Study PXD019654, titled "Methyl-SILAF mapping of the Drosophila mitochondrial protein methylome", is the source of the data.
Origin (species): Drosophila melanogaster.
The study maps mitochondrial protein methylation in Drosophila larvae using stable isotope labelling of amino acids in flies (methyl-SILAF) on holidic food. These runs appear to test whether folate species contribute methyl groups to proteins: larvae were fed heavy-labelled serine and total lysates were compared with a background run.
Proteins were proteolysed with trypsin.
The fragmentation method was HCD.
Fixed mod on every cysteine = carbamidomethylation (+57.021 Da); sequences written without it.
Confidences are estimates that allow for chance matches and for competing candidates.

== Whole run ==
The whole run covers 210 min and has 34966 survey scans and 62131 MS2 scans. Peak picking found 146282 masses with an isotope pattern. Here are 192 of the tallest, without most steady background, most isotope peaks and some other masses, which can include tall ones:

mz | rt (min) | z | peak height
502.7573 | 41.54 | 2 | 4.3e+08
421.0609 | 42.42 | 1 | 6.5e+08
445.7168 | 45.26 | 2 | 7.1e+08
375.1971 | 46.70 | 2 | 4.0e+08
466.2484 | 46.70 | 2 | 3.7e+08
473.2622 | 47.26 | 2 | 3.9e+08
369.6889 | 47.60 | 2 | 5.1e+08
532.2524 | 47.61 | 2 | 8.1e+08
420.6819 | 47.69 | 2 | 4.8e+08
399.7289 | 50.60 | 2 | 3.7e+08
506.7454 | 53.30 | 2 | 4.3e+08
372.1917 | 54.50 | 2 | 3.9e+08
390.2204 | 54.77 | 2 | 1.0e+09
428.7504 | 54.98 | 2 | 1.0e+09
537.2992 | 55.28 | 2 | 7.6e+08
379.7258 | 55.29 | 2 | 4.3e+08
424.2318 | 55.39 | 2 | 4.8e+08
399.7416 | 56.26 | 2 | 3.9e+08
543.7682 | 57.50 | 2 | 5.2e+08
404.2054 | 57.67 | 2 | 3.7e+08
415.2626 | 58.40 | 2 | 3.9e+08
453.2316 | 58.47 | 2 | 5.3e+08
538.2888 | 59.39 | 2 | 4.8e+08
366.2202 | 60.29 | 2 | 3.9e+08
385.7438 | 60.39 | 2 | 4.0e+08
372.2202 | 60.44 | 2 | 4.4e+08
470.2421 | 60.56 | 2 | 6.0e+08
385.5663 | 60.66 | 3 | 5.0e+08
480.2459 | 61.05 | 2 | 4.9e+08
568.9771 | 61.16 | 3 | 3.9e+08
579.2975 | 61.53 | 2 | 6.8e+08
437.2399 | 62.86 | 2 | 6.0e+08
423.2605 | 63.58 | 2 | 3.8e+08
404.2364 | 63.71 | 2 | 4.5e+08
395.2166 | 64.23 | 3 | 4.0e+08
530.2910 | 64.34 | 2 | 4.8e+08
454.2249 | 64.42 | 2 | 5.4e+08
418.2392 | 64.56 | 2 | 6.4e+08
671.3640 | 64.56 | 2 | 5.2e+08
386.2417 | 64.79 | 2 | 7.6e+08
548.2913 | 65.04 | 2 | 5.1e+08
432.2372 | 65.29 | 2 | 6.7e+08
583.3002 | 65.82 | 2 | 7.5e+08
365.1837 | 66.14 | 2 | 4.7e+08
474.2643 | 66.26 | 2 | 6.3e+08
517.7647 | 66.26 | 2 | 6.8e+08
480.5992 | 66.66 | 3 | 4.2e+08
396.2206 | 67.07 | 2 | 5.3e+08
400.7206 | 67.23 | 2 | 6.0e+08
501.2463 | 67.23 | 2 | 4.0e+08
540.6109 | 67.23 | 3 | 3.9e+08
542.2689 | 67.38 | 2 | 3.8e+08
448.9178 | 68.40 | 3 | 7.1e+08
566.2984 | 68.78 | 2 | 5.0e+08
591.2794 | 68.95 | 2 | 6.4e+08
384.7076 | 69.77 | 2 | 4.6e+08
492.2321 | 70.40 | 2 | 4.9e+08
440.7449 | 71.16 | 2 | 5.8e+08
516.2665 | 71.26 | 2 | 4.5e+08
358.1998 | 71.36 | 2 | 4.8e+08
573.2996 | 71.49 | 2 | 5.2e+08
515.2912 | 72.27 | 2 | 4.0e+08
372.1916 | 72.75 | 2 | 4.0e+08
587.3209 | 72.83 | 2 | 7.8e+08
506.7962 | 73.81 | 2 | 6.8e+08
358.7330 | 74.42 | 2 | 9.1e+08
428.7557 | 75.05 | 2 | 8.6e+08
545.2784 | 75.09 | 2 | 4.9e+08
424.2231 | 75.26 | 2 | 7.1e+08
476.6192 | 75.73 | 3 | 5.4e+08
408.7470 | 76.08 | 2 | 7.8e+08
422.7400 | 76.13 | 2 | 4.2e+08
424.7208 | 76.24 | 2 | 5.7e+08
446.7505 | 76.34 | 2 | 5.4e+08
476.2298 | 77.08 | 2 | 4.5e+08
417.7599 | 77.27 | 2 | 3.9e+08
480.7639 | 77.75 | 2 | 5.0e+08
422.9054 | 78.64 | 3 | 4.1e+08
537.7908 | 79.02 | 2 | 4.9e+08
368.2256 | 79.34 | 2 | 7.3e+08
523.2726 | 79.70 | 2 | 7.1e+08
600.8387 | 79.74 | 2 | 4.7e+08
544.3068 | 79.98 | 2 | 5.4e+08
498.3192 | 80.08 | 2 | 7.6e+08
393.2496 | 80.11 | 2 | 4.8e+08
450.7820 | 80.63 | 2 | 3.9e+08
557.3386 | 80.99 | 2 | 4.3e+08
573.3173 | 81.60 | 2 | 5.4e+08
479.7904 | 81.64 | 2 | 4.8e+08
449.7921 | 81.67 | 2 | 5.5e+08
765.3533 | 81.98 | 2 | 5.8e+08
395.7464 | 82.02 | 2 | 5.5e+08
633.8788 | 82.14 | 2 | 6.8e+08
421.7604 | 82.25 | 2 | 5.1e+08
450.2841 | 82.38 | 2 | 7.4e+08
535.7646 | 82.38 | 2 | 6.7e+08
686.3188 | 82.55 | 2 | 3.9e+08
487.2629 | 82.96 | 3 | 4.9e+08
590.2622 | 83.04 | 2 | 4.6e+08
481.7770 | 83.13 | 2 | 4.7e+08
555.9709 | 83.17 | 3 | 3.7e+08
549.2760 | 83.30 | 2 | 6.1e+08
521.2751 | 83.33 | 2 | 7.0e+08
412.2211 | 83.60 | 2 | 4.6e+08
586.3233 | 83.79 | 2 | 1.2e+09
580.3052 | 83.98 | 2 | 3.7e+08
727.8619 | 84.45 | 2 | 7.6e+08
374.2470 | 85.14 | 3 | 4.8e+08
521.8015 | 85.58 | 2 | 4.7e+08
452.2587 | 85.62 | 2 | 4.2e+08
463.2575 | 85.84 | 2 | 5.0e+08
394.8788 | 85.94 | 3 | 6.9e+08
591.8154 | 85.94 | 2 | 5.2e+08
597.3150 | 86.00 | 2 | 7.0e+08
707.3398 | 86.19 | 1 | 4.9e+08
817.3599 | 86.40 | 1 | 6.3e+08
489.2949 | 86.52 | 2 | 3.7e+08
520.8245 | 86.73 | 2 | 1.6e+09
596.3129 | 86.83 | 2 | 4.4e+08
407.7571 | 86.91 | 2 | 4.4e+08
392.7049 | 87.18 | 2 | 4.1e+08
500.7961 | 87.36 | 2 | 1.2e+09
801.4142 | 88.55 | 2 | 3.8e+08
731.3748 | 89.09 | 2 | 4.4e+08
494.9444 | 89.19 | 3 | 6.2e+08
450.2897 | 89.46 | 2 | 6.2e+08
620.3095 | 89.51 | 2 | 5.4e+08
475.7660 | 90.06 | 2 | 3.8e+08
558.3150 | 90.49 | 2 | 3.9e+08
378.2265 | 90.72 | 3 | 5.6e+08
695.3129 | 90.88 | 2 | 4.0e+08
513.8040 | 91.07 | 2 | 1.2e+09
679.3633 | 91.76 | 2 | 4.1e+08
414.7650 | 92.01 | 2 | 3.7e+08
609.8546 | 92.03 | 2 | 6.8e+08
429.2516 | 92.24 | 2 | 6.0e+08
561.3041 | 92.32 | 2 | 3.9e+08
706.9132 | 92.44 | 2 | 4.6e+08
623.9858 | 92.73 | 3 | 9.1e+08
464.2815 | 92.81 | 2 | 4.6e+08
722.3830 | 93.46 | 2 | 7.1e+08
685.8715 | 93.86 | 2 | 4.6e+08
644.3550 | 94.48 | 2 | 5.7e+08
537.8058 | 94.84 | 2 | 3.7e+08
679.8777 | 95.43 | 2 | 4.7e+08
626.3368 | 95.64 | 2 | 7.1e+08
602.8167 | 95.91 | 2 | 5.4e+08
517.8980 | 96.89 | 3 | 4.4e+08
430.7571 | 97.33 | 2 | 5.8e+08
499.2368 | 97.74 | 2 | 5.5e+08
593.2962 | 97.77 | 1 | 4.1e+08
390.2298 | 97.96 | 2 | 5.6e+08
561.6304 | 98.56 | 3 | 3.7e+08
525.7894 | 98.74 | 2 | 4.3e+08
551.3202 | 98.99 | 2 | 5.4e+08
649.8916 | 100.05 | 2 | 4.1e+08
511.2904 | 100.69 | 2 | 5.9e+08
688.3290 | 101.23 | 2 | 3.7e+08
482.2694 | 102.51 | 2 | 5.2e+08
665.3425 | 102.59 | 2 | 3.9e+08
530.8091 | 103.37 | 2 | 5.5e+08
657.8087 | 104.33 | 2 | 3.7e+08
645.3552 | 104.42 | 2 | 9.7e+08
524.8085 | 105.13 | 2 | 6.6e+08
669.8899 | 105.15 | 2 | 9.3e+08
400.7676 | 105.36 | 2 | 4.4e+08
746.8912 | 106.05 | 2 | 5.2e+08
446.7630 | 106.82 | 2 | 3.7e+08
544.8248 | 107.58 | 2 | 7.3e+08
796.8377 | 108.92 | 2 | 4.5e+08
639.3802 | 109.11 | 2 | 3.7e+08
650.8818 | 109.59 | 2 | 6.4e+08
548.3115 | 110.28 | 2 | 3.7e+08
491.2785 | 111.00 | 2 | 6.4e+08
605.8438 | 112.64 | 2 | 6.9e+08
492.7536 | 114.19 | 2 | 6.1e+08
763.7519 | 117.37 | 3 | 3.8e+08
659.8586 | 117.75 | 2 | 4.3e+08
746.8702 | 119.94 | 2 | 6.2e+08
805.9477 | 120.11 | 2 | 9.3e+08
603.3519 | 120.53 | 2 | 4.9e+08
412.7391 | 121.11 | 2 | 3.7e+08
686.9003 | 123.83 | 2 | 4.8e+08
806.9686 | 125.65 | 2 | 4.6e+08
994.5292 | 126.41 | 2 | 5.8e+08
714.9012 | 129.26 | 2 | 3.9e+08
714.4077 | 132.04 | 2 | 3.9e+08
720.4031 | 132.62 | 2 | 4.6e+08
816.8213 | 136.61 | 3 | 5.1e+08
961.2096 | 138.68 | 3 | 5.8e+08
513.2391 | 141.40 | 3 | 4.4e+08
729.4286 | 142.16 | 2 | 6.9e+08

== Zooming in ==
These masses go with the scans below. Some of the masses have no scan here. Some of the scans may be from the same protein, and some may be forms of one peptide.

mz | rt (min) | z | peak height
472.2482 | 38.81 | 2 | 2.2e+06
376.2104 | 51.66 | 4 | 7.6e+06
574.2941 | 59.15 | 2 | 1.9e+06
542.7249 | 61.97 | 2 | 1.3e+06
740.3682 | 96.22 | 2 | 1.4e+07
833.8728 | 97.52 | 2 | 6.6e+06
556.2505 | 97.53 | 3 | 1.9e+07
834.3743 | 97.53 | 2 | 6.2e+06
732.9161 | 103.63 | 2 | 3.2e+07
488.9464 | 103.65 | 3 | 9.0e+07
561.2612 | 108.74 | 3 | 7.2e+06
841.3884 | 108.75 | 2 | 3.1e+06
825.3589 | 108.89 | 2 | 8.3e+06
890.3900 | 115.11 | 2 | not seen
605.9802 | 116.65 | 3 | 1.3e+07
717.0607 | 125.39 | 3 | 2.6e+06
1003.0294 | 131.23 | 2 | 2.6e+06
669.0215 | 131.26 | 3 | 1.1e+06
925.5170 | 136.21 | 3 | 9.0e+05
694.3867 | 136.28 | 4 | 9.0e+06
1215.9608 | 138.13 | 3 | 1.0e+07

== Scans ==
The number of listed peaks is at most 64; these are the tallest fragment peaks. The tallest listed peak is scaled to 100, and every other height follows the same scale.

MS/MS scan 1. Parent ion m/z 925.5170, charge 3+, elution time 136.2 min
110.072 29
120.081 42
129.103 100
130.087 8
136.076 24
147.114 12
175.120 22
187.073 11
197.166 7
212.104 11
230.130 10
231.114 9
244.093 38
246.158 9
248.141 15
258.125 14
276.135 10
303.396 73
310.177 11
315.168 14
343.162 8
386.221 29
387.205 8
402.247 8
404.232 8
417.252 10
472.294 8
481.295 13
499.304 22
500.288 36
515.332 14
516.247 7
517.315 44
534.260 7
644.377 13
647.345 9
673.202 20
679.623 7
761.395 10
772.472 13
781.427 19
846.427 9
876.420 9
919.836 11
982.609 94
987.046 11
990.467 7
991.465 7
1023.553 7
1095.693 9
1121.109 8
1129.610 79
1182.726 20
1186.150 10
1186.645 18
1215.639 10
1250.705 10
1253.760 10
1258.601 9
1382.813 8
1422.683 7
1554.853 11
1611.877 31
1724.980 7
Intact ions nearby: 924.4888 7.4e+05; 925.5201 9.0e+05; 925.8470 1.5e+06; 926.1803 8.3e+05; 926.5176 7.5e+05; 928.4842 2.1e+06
Peptide candidates:
1. QFKLPSTTFIGGDEASLPLKEILNR, probability 99%
From: 2-oxoglutarate dehydrogenase, mitochondrial (Ogdh1, A8JNU6)
Annotated peaks:
175.120,y1
402.247,y3
515.332,y4
644.377,y5
772.472,y6
982.609,y8
1095.693,y9
1182.726,y10
1253.760,y11
1382.813,y12
1554.853,y14
1611.877,y15
987.046,y18++
1129.610,y21++
1186.150,y22++
276.135,b2
404.232,b3
517.315,b4
258.125,b2-H2O
386.221,b3-H2O
387.205,b3-NH3
499.304,b4-H2O
500.288,b4-NH3
248.141,a2
919.836,precursor-NH3+++
343.162,internal IGGD
534.260,internal PSTTF
647.345,internal PSTTFI
120.081,immonium F
1186.645,y22++ M+1

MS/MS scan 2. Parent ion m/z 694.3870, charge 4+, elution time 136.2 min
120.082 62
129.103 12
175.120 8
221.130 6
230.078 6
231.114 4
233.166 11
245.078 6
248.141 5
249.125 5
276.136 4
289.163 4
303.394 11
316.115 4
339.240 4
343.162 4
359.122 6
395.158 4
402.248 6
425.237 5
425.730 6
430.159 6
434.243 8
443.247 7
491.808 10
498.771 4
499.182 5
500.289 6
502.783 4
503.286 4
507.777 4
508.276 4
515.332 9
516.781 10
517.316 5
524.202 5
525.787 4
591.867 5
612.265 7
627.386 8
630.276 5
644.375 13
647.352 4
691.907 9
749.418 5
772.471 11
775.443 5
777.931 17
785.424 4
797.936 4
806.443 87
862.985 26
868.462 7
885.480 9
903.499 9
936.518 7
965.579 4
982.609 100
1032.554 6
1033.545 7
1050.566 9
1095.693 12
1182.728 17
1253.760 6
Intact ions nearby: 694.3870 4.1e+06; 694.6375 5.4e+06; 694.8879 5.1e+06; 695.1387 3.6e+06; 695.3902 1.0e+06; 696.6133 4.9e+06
The same neutral mass as scan 1, at another charge and at about the same time. The peaks in common include that scan's y3, y4, y5, y6, y8, y9, y10 and y11.
Peptide candidates:
1. QFKLPSTTFIGGDEASLPLKEILNR, probability 99%
From: 2-oxoglutarate dehydrogenase, mitochondrial (Ogdh1, A8JNU6)
Annotated peaks:
175.120,y1
289.163,y2
402.248,y3
515.332,y4
644.375,y5
772.471,y6
982.609,y8
491.808,y8++
1095.693,y9
1182.728,y10
591.867,y10++
1253.760,y11
627.386,y11++
691.907,y12++
749.418,y13++
777.931,y14++
806.443,y15++
862.985,y16++
936.518,y17++
276.136,b2
517.316,b4
903.499,b8
1050.566,b9
525.787,b9++
965.579,y8-NH3
797.936,y15-NH3++
500.289,b4-NH3
785.424,b7-NH3
885.480,b8-H2O
443.247,b8-H2O++
1032.554,b9-H2O
1033.545,b9-NH3
516.781,b9-H2O++
248.141,a2
221.130,internal TF-CO
230.078,internal GGD
231.114,internal TF-H2O
245.078,internal DE
249.125,internal TF
316.115,internal DEA
339.240,internal KLP
343.162,internal IGGD
359.122,internal GGDE
120.082,immonium F

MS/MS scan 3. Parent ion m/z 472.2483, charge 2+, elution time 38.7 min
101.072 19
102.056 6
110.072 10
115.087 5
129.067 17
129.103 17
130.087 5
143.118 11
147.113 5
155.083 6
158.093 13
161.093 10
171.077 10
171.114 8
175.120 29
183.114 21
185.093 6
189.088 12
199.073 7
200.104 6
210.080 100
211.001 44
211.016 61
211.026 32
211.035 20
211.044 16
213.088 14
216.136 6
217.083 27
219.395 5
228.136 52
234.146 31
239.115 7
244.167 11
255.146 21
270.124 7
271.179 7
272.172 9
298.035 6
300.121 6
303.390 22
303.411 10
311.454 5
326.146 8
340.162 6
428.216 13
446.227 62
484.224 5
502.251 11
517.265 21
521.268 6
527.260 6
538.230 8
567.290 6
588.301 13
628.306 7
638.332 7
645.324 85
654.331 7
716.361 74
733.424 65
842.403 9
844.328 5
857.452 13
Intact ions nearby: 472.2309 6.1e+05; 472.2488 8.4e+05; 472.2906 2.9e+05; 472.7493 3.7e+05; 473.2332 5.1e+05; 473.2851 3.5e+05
Peptide candidates:
1. GAVAGAAPDSK, probability 99%
From: 2-oxoglutarate dehydrogenase, mitochondrial (Ogdh1, A8JNU6)
Annotated peaks:
147.113,y1
234.146,y2
446.227,y4
517.265,y5
588.301,y6
645.324,y7
716.361,y8
129.067,b2
228.136,b3
129.103,y1-H2O
130.087,y1-NH3
216.136,y2-H2O
428.216,y4-H2O
101.072,a2
200.104,internal AGA
300.121,internal PDS

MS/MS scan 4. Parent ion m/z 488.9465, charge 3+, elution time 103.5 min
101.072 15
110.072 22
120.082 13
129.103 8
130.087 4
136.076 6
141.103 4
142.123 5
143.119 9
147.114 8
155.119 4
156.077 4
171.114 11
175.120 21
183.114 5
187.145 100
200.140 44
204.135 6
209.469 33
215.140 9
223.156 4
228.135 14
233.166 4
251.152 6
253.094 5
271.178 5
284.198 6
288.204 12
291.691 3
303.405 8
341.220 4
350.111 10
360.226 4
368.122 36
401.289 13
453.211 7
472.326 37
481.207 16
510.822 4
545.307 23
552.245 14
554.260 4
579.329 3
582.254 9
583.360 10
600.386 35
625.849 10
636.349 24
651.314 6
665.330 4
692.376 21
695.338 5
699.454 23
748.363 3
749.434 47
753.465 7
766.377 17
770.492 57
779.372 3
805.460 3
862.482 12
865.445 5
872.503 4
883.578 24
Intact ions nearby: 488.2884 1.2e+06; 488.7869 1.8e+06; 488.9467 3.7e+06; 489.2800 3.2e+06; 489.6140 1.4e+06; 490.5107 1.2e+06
Peptide candidates:
1. TIDDHLAVQAIIR, probability 99%
From: 2-oxoglutarate dehydrogenase, mitochondrial (Ogdh1, A8JNU6)
Annotated peaks:
175.120,y1
288.204,y2
401.289,y3
472.326,y4
600.386,y5
699.454,y6
770.492,y7
883.578,y8
510.822,y9++
625.849,y11++
215.140,b2
582.254,b5
695.338,b6
766.377,b7
865.445,b8
271.178,y2-NH3
583.360,y5-NH3
753.465,y7-NH3
748.363,b7-H2O
187.145,a2
554.260,a5
143.119,internal AV-CO
171.114,internal AV
200.140,internal VQ-CO
223.156,internal HL-CO
228.135,internal VQ
251.152,internal HL
253.094,internal DH
284.198,internal LAV
368.122,internal DDH
481.207,internal IDDH
101.072,immonium Q
110.072,immonium H

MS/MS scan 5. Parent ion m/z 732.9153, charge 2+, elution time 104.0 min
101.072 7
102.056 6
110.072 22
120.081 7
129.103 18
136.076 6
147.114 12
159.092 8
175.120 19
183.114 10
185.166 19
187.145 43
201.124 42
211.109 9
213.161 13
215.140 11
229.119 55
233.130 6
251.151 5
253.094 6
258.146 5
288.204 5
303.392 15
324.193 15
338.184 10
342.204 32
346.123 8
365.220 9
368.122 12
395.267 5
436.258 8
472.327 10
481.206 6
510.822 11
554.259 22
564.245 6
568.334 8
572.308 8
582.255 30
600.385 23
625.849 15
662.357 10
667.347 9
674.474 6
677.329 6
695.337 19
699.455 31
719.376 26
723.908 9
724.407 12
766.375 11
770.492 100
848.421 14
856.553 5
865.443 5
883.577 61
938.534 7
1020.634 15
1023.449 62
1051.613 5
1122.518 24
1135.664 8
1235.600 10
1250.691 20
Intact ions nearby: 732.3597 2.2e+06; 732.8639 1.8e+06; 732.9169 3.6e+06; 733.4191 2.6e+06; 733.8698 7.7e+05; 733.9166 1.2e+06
The same neutral mass as scan 4, at another charge. Shared peaks include scan 4's y2, y4, y5, y6, y7, y8, y9++ and y11++.
Peptide candidates:
1. TIDDHLAVQAIIR, probability 99%
From: 2-oxoglutarate dehydrogenase, mitochondrial (Ogdh1, A8JNU6)
Annotated peaks:
175.120,y1
288.204,y2
472.327,y4
600.385,y5
699.455,y6
770.492,y7
883.577,y8
1020.634,y9
510.822,y9++
1135.664,y10
568.334,y10++
1250.691,y11
625.849,y11++
215.140,b2
582.255,b5
695.337,b6
766.375,b7
865.443,b8
564.245,b5-H2O
677.329,b6-H2O
187.145,a2
554.259,a5
667.347,a6
723.908,precursor-H2O++
724.407,precursor-NH3++
201.124,internal ID-CO
229.119,internal ID
251.151,internal HL
253.094,internal DH
368.122,internal DDH
481.206,internal IDDH
101.072,immonium Q
110.072,immonium H

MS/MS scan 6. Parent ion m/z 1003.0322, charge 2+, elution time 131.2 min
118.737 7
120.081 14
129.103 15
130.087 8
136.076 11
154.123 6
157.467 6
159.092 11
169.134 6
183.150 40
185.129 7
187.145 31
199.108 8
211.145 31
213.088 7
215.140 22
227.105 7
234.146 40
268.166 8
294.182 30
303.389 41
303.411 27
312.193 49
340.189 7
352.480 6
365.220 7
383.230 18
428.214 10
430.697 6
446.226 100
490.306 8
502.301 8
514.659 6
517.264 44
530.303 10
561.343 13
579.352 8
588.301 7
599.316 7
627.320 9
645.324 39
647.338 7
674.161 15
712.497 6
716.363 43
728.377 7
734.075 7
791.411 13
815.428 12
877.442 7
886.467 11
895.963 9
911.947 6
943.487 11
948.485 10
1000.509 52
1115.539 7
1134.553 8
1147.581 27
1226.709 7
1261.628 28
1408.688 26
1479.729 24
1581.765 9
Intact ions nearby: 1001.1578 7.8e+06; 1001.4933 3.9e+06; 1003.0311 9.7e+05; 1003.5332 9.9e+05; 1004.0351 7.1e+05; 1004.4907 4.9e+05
Compared with scan 3, the neutral mass is about 1061.57 Da heavier. Shared peaks include that scan's y2, y4, y5, y6, y7 and y8.
Peptide candidates:
1. TLPLTAFNFGGAVAGAAPDSK, probability 99%
From: 2-oxoglutarate dehydrogenase, mitochondrial (Ogdh1, A8JNU6)
Annotated peaks:
234.146,y2
446.226,y4
517.264,y5
588.301,y6
645.324,y7
716.363,y8
815.428,y9
886.467,y10
943.487,y11
1000.509,y12
1147.581,y13
1261.628,y14
1408.688,y15
1479.729,y16
895.963,y19++
215.140,b2
312.193,b3
129.103,y1-H2O
130.087,y1-NH3
428.214,y4-H2O
294.182,b3-H2O
579.352,b6-H2O
187.145,a2
183.150,internal LP-CO
211.145,internal LP
213.088,internal PD
383.230,internal PLTA
530.303,internal PLTAF
120.081,immonium F

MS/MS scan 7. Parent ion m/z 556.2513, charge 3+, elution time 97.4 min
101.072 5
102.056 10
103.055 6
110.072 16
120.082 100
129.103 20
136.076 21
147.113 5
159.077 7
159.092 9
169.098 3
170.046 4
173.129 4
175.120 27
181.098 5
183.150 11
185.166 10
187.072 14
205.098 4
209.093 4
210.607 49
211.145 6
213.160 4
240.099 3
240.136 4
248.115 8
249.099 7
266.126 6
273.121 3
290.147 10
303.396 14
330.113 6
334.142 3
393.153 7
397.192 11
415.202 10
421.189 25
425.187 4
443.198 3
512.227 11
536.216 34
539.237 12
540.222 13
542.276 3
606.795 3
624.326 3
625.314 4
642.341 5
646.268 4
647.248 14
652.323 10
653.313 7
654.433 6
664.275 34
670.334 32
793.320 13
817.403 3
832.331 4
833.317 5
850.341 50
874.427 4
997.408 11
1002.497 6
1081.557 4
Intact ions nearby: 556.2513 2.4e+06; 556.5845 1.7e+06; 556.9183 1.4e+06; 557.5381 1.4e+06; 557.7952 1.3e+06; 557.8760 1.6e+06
Peptide candidates:
1. QHSGFLFGEQDMDR, probability 99%
From: a variant or close relative of 2-oxoglutarate dehydrogenase, mitochondrial (Ogdh1, A8JNU6)
Annotated peaks:
175.120,y1
290.147,y2
421.189,y3
536.216,y4
664.275,y5
793.320,y6
850.341,y7
997.408,y8
266.126,b2
670.334,b6
817.403,b7
874.427,b8
273.121,y2-NH3
646.268,y5-H2O
647.248,y5-NH3
832.331,y7-H2O
833.317,y7-NH3
248.115,b2-H2O
249.099,b2-NH3
393.153,b4-NH3
539.237,b5-H2O
540.222,b5-NH3
652.323,b6-H2O
653.313,b6-NH3
101.072,a1
642.341,a6
159.077,internal GE-CO
187.072,internal GE
205.098,internal GF
334.142,internal FGE
102.056,immonium E
110.072,immonium H
120.082,immonium F

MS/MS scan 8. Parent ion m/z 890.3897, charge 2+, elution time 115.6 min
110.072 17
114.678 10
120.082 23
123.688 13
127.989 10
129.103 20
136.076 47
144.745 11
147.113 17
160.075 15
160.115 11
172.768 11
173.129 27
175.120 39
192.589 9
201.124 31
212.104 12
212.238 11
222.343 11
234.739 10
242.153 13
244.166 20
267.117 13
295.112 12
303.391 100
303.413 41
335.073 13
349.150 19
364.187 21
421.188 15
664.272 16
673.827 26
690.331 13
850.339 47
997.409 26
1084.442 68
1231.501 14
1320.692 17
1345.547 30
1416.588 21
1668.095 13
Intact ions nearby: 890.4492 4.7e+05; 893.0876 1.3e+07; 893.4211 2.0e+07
Peptide candidates:
1. SIYANFSFGEQDMDR, probability 99%
From: 2-oxoglutarate dehydrogenase, mitochondrial (Ogdh1, A8JNU6)
Annotated peaks:
175.120,y1
421.188,y3
664.272,y5
850.339,y7
997.409,y8
1084.442,y9
1231.501,y10
1345.547,y11
1416.588,y12
201.124,b2
364.187,b3
173.129,a2
349.150,internal YAN
120.082,immonium F
136.076,immonium Y

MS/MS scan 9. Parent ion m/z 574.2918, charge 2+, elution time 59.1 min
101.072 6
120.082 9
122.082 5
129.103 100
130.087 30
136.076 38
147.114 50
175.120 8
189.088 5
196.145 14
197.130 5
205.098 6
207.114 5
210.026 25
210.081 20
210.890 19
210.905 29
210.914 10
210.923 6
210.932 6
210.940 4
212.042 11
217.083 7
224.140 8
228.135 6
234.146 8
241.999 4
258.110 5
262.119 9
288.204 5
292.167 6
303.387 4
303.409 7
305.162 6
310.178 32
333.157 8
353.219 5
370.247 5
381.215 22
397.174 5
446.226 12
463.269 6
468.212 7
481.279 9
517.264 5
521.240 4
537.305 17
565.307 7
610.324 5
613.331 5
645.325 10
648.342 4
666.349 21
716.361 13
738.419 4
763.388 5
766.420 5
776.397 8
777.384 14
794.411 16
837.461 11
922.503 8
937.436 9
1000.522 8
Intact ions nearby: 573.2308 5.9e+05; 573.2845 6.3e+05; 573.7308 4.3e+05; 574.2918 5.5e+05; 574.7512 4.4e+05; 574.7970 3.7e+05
Against scan 3, this peptide measures about 204.09 Da heavier. The peaks in common include scan 3's y1, y2, y4, y5, y7 and y8. Shifted by that mass: scan 3's b2 to 333.157 (b4 here).
Peptide candidates:
1. FGGAVAGAAPDSK, probability 99%
From: 2-oxoglutarate dehydrogenase, mitochondrial (Ogdh1, A8JNU6)
Annotated peaks:
147.114,y1
234.146,y2
446.226,y4
517.264,y5
645.325,y7
716.361,y8
1000.522,y12
205.098,b2
262.119,b3
333.157,b4
129.103,y1-H2O
130.087,y1-NH3
305.162,a4
228.135,internal GAV
120.082,immonium F

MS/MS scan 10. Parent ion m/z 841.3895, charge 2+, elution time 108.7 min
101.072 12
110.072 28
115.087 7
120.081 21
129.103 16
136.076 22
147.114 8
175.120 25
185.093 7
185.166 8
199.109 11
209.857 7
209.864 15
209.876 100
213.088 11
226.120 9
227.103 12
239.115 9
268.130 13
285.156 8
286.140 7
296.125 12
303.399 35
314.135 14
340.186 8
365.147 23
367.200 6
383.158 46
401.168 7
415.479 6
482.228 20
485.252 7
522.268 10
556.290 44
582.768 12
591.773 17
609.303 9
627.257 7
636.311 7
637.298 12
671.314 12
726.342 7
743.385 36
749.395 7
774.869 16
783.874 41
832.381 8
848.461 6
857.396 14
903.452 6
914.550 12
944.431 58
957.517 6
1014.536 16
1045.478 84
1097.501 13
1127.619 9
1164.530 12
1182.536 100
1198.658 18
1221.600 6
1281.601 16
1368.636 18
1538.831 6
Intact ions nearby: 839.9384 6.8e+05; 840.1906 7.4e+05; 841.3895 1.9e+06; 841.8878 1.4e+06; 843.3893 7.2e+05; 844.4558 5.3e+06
Peptide candidates:
1. DPTSVHTSWDAYFR, probability 99%
From: 2-oxoglutarate dehydrogenase, mitochondrial (Ogdh1, A8JNU6)
Annotated peaks:
175.120,y1
485.252,y3
556.290,y4
671.314,y5
857.396,y6
944.431,y7
1045.478,y8
1182.536,y9
591.773,y9++
1281.601,y10
1368.636,y11
783.874,y13++
213.088,b2
314.135,b3
401.168,b4
637.298,b6
1164.530,y9-H2O
582.768,y9-H2O++
726.342,y12-H2O++
774.869,y13-H2O++
296.125,b3-H2O
383.158,b4-H2O
482.228,b5-H2O
185.093,a2
286.140,a3
609.303,a6
832.381,precursor-H2O++
199.109,internal PT
239.115,internal HT
522.268,internal PTSVH
110.072,immonium H
120.081,immonium F
136.076,immonium Y

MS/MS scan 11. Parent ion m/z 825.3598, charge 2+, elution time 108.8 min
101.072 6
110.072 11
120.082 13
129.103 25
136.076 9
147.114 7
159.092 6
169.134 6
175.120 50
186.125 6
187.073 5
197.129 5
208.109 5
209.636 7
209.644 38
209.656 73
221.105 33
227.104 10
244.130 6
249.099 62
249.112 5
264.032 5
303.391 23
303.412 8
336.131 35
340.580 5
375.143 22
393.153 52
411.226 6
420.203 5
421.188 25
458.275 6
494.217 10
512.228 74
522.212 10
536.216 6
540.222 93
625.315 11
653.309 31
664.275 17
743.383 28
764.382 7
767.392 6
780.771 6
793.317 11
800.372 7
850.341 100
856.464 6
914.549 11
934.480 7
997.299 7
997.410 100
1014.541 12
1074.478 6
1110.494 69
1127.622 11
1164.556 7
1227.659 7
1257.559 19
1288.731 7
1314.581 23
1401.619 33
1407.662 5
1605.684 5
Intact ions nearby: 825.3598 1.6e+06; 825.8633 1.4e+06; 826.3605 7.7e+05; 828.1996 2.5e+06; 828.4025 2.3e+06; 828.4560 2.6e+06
Relative to scan 7, the neutral mass is about 17.03 Da lighter. The peaks in common include that scan's y1, y3, y4, y5, y6, y7 and y8. Moved by the same mass: scan 7's b2 to 249.099, b6 to 653.309, b7 to 800.372.
Peptide candidates:
1. [-17.0265]-QHSGFLFGEQDMDR, probability 99%
From: a variant or close relative of 2-oxoglutarate dehydrogenase, mitochondrial (Ogdh1, A8JNU6)
Annotated peaks:
175.120,y1
421.188,y3
536.216,y4
664.275,y5
793.317,y6
850.341,y7
997.410,y8
1110.494,y9
1257.559,y10
1314.581,y11
1401.619,y12
249.099,b2
336.131,b3
393.153,b4
540.222,b5
653.309,b6
800.372,b7
375.143,b4-H2O
522.212,b5-H2O
221.105,a2
512.228,a5
625.315,a6
187.073,internal GE
101.072,immonium Q
110.072,immonium H
120.082,immonium F

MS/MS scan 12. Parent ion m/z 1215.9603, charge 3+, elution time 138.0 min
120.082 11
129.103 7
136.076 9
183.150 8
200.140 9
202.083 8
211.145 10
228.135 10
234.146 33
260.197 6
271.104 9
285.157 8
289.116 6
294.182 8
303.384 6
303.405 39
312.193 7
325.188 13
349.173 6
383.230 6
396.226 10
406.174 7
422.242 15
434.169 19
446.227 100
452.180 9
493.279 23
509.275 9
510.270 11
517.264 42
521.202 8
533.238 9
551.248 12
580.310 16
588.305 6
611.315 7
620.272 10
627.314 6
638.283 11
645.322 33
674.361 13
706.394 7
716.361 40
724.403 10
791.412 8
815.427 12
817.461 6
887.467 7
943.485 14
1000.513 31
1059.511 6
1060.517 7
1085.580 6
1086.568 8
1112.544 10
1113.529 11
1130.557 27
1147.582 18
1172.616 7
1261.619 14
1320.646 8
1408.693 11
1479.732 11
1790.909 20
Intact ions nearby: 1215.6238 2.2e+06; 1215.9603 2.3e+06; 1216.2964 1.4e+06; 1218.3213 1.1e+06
Peptide candidates:
1. SNSYVSPPNLAPVQANTLPLTAFNFGGAVAGAAPDSK isolated at M+2, probability 95%
From: 2-oxoglutarate dehydrogenase, mitochondrial (Ogdh1, A8JNU6)
Annotated peaks:
234.146,y2
349.173,y3
446.227,y4
517.264,y5
588.305,y6
645.322,y7
716.361,y8
815.427,y9
943.485,y11
1000.513,y12
1147.582,y13
1261.619,y14
1408.693,y15
1479.732,y16
1790.909,y19
202.083,b2
289.116,b3
452.180,b4
551.248,b5
638.283,b6
1059.511,b10
1130.557,b11
129.103,y1-H2O
627.314,y7-H2O
1086.568,y23-H2O++
271.104,b3-H2O
434.169,b4-H2O
533.238,b5-H2O
620.272,b6-H2O
1112.544,b11-H2O
1113.529,b11-NH3
183.150,internal LP-CO
200.140,internal NL-CO
211.145,internal LP
228.135,internal NL
285.157,internal GGAV
294.182,internal TLP-H2O
312.193,internal TLP
325.188,internal PNL
383.230,internal PLTA
396.226,internal PNLA
422.242,internal PPNL
493.279,internal PPNLA
510.270,internal PVQAN
611.315,internal PVQANT
120.082,immonium F
136.076,immonium Y
1060.517,b10 M+1

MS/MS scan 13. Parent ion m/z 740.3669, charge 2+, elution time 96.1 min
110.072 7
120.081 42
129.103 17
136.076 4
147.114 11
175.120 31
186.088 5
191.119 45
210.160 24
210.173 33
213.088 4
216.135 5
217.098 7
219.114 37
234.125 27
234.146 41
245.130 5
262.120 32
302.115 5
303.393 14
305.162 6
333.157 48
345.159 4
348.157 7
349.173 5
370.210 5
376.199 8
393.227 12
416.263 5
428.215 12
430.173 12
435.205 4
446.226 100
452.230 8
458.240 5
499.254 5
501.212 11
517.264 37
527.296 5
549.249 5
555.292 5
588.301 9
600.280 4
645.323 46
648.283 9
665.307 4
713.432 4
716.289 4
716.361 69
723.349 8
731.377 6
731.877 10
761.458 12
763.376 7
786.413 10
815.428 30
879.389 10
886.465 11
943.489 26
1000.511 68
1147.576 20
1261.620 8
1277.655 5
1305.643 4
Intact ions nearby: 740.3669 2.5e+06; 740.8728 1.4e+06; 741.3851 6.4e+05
Relative to scan 9, this peptide measures about 332.15 Da heavier. Shared peaks include scan 9's y1, y2, y4, y5, y7, y8 and y12. Moved by the same mass: scan 9's b4 to 665.307 (b7 here).
Peptide candidates:
1. AFNFGGAVAGAAPDSK, probability 99%
From: 2-oxoglutarate dehydrogenase, mitochondrial (Ogdh1, A8JNU6)
Annotated peaks:
147.114,y1
234.146,y2
349.173,y3
446.226,y4
517.264,y5
588.301,y6
645.323,y7
716.361,y8
815.428,y9
886.465,y10
943.489,y11
1000.511,y12
1147.576,y13
1261.620,y14
219.114,b2
333.157,b3
665.307,b7
129.103,y1-H2O
216.135,y2-H2O
428.215,y4-H2O
499.254,y5-H2O
648.283,b7-NH3
191.119,a2
305.162,a3
186.088,internal GGA
213.088,internal PD
234.125,internal FN-CO
262.120,internal FN
120.081,immonium F

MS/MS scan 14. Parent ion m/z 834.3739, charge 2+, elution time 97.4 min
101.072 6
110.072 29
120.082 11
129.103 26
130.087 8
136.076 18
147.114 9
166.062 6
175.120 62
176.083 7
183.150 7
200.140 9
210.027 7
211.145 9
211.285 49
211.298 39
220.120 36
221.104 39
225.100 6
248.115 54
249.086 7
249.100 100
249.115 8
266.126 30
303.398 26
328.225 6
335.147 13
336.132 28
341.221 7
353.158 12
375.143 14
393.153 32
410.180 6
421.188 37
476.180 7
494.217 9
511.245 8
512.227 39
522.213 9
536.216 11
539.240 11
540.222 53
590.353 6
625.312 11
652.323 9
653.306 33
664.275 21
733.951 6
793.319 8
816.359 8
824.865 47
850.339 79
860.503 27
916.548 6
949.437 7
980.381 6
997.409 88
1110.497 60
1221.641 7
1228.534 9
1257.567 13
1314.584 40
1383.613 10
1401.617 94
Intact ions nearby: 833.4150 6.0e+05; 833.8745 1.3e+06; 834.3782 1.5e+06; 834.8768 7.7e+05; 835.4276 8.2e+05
Peptide candidates:
1. QHSGFLFGEQDMDR isolated at M+1, probability 99%
From: a variant or close relative of 2-oxoglutarate dehydrogenase, mitochondrial (Ogdh1, A8JNU6)
Annotated peaks:
175.120,y1
421.188,y3
536.216,y4
664.275,y5
793.319,y6
850.339,y7
997.409,y8
1110.497,y9
1257.567,y10
1314.584,y11
1401.617,y12
266.126,b2
353.158,b3
410.180,b4
980.381,y8-NH3
1383.613,y12-H2O
248.115,b2-H2O
249.100,b2-NH3
335.147,b3-H2O
336.132,b3-NH3
393.153,b4-NH3
539.240,b5-H2O
540.222,b5-NH3
652.323,b6-H2O
653.306,b6-NH3
1228.534,b11-H2O
101.072,a1
824.865,precursor-H2O++
225.100,internal HS
110.072,immonium H
120.082,immonium F

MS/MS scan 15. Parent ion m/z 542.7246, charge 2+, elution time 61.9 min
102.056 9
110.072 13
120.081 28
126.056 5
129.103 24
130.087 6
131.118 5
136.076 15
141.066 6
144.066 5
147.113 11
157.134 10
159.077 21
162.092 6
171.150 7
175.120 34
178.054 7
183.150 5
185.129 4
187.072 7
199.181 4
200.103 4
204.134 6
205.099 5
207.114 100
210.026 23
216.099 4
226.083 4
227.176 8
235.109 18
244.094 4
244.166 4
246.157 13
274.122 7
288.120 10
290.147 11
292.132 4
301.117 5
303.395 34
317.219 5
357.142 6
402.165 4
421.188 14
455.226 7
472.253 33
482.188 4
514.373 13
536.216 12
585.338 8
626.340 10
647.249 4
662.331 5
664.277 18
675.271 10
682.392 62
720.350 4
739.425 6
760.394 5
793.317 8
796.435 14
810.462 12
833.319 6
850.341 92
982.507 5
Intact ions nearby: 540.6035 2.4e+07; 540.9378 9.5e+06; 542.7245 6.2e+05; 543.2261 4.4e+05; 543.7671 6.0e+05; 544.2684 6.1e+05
Compared with scan 8, this peptide measures about 695.33 Da lighter. The peaks in common include that scan's y1, y3, y5 and y7.
Peptide candidates:
1. SFGEQDMDR, probability 99%
From: 2-oxoglutarate dehydrogenase, mitochondrial (Ogdh1, A8JNU6)
Annotated peaks:
175.120,y1
290.147,y2
421.188,y3
536.216,y4
664.277,y5
793.317,y6
850.341,y7
235.109,b2
292.132,b3
647.249,y5-NH3
833.319,y7-NH3
274.122,b3-H2O
207.114,a2
159.077,internal GE-CO
187.072,internal GE
205.099,internal FG
216.099,internal QD-CO
244.094,internal QD
102.056,immonium E
120.081,immonium F

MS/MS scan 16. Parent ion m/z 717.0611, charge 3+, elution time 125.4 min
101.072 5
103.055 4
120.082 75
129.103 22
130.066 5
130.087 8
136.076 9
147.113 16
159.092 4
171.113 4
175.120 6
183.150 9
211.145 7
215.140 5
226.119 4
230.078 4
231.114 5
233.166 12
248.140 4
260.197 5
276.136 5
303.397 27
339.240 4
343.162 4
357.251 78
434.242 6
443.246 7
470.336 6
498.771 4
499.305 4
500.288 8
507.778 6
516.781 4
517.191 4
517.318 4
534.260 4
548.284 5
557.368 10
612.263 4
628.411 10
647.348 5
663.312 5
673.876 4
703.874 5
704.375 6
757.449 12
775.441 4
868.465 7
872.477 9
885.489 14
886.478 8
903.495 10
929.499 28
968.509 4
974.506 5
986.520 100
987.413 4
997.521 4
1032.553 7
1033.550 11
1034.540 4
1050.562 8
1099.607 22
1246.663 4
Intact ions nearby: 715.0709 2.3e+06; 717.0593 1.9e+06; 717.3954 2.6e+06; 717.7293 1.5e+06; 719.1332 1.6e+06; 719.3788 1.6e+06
Relative to scan 2, this peptide measures about 625.36 Da lighter. Shared peaks include that scan's b2, b4, b8 and b9. Shifted by that mass: that scan's y6 to 147.113 (y1 here), y8 to 357.251 (y3 here), y9 to 470.336 (y4 here), y10 to 557.368 (y5 here), y11 to 628.411 (y6 here).
Peptide candidates:
1. QFKLPSTTFIGGDEASLPLK, probability 99%
From: 2-oxoglutarate dehydrogenase, mitochondrial (Ogdh1, A8JNU6)
Annotated peaks:
147.113,y1
260.197,y2
357.251,y3
470.336,y4
557.368,y5
628.411,y6
757.449,y7
872.477,y8
929.499,y9
986.520,y10
1099.607,y11
1246.663,y12
276.136,b2
517.318,b4
903.495,b8
1050.562,b9
129.103,y1-H2O
130.087,y1-NH3
339.240,y3-H2O
968.509,y10-H2O
499.305,b4-H2O
500.288,b4-NH3
885.489,b8-H2O
886.478,b8-NH3
443.246,b8-H2O++
1032.553,b9-H2O
516.781,b9-H2O++
101.072,a1
248.140,a2
171.113,internal IG
183.150,internal LP-CO
211.145,internal LP
230.078,internal GGD
343.162,internal IGGD
534.260,internal PSTTF
120.082,immonium F

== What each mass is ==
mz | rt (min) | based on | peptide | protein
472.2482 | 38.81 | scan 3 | GAVAGAAPDSK | Ogdh1
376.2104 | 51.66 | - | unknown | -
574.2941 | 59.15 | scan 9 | FGGAVAGAAPDSK | Ogdh1
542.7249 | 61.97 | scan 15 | SFGEQDMDR | Ogdh1
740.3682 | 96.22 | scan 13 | AFNFGGAVAGAAPDSK | Ogdh1
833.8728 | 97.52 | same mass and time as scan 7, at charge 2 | QHSGFLFGEQDMDR | a variant or close relative of Ogdh1
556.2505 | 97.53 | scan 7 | QHSGFLFGEQDMDR | a variant or close relative of Ogdh1
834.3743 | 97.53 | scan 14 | QHSGFLFGEQDMDR isolated at M+1 | a variant or close relative of Ogdh1
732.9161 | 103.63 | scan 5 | TIDDHLAVQAIIR | Ogdh1
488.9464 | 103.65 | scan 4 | TIDDHLAVQAIIR | Ogdh1
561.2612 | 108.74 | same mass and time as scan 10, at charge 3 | DPTSVHTSWDAYFR | Ogdh1
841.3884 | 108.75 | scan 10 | DPTSVHTSWDAYFR | Ogdh1
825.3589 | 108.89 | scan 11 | [-17.0265]-QHSGFLFGEQDMDR | a variant or close relative of Ogdh1
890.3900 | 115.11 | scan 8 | SIYANFSFGEQDMDR | Ogdh1
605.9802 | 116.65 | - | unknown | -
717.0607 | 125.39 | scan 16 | QFKLPSTTFIGGDEASLPLK | Ogdh1
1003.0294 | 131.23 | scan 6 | TLPLTAFNFGGAVAGAAPDSK | Ogdh1
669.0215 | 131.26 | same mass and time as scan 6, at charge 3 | TLPLTAFNFGGAVAGAAPDSK | Ogdh1
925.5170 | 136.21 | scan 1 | QFKLPSTTFIGGDEASLPLKEILNR | Ogdh1
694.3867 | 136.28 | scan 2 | QFKLPSTTFIGGDEASLPLKEILNR | Ogdh1
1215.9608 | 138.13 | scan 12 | SNSYVSPPNLAPVQANTLPLTAFNFGGAVAGAAPDSK isolated at M+2 | Ogdh1

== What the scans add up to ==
- Scans 1, 2, 3, 4, 5, 6, 7, 8, 9, 10, 11, 12, 13, 14, 15 and 16: 12 peptides of 2-oxoglutarate dehydrogenase, mitochondrial (Ogdh1, A8JNU6) or of its close relatives.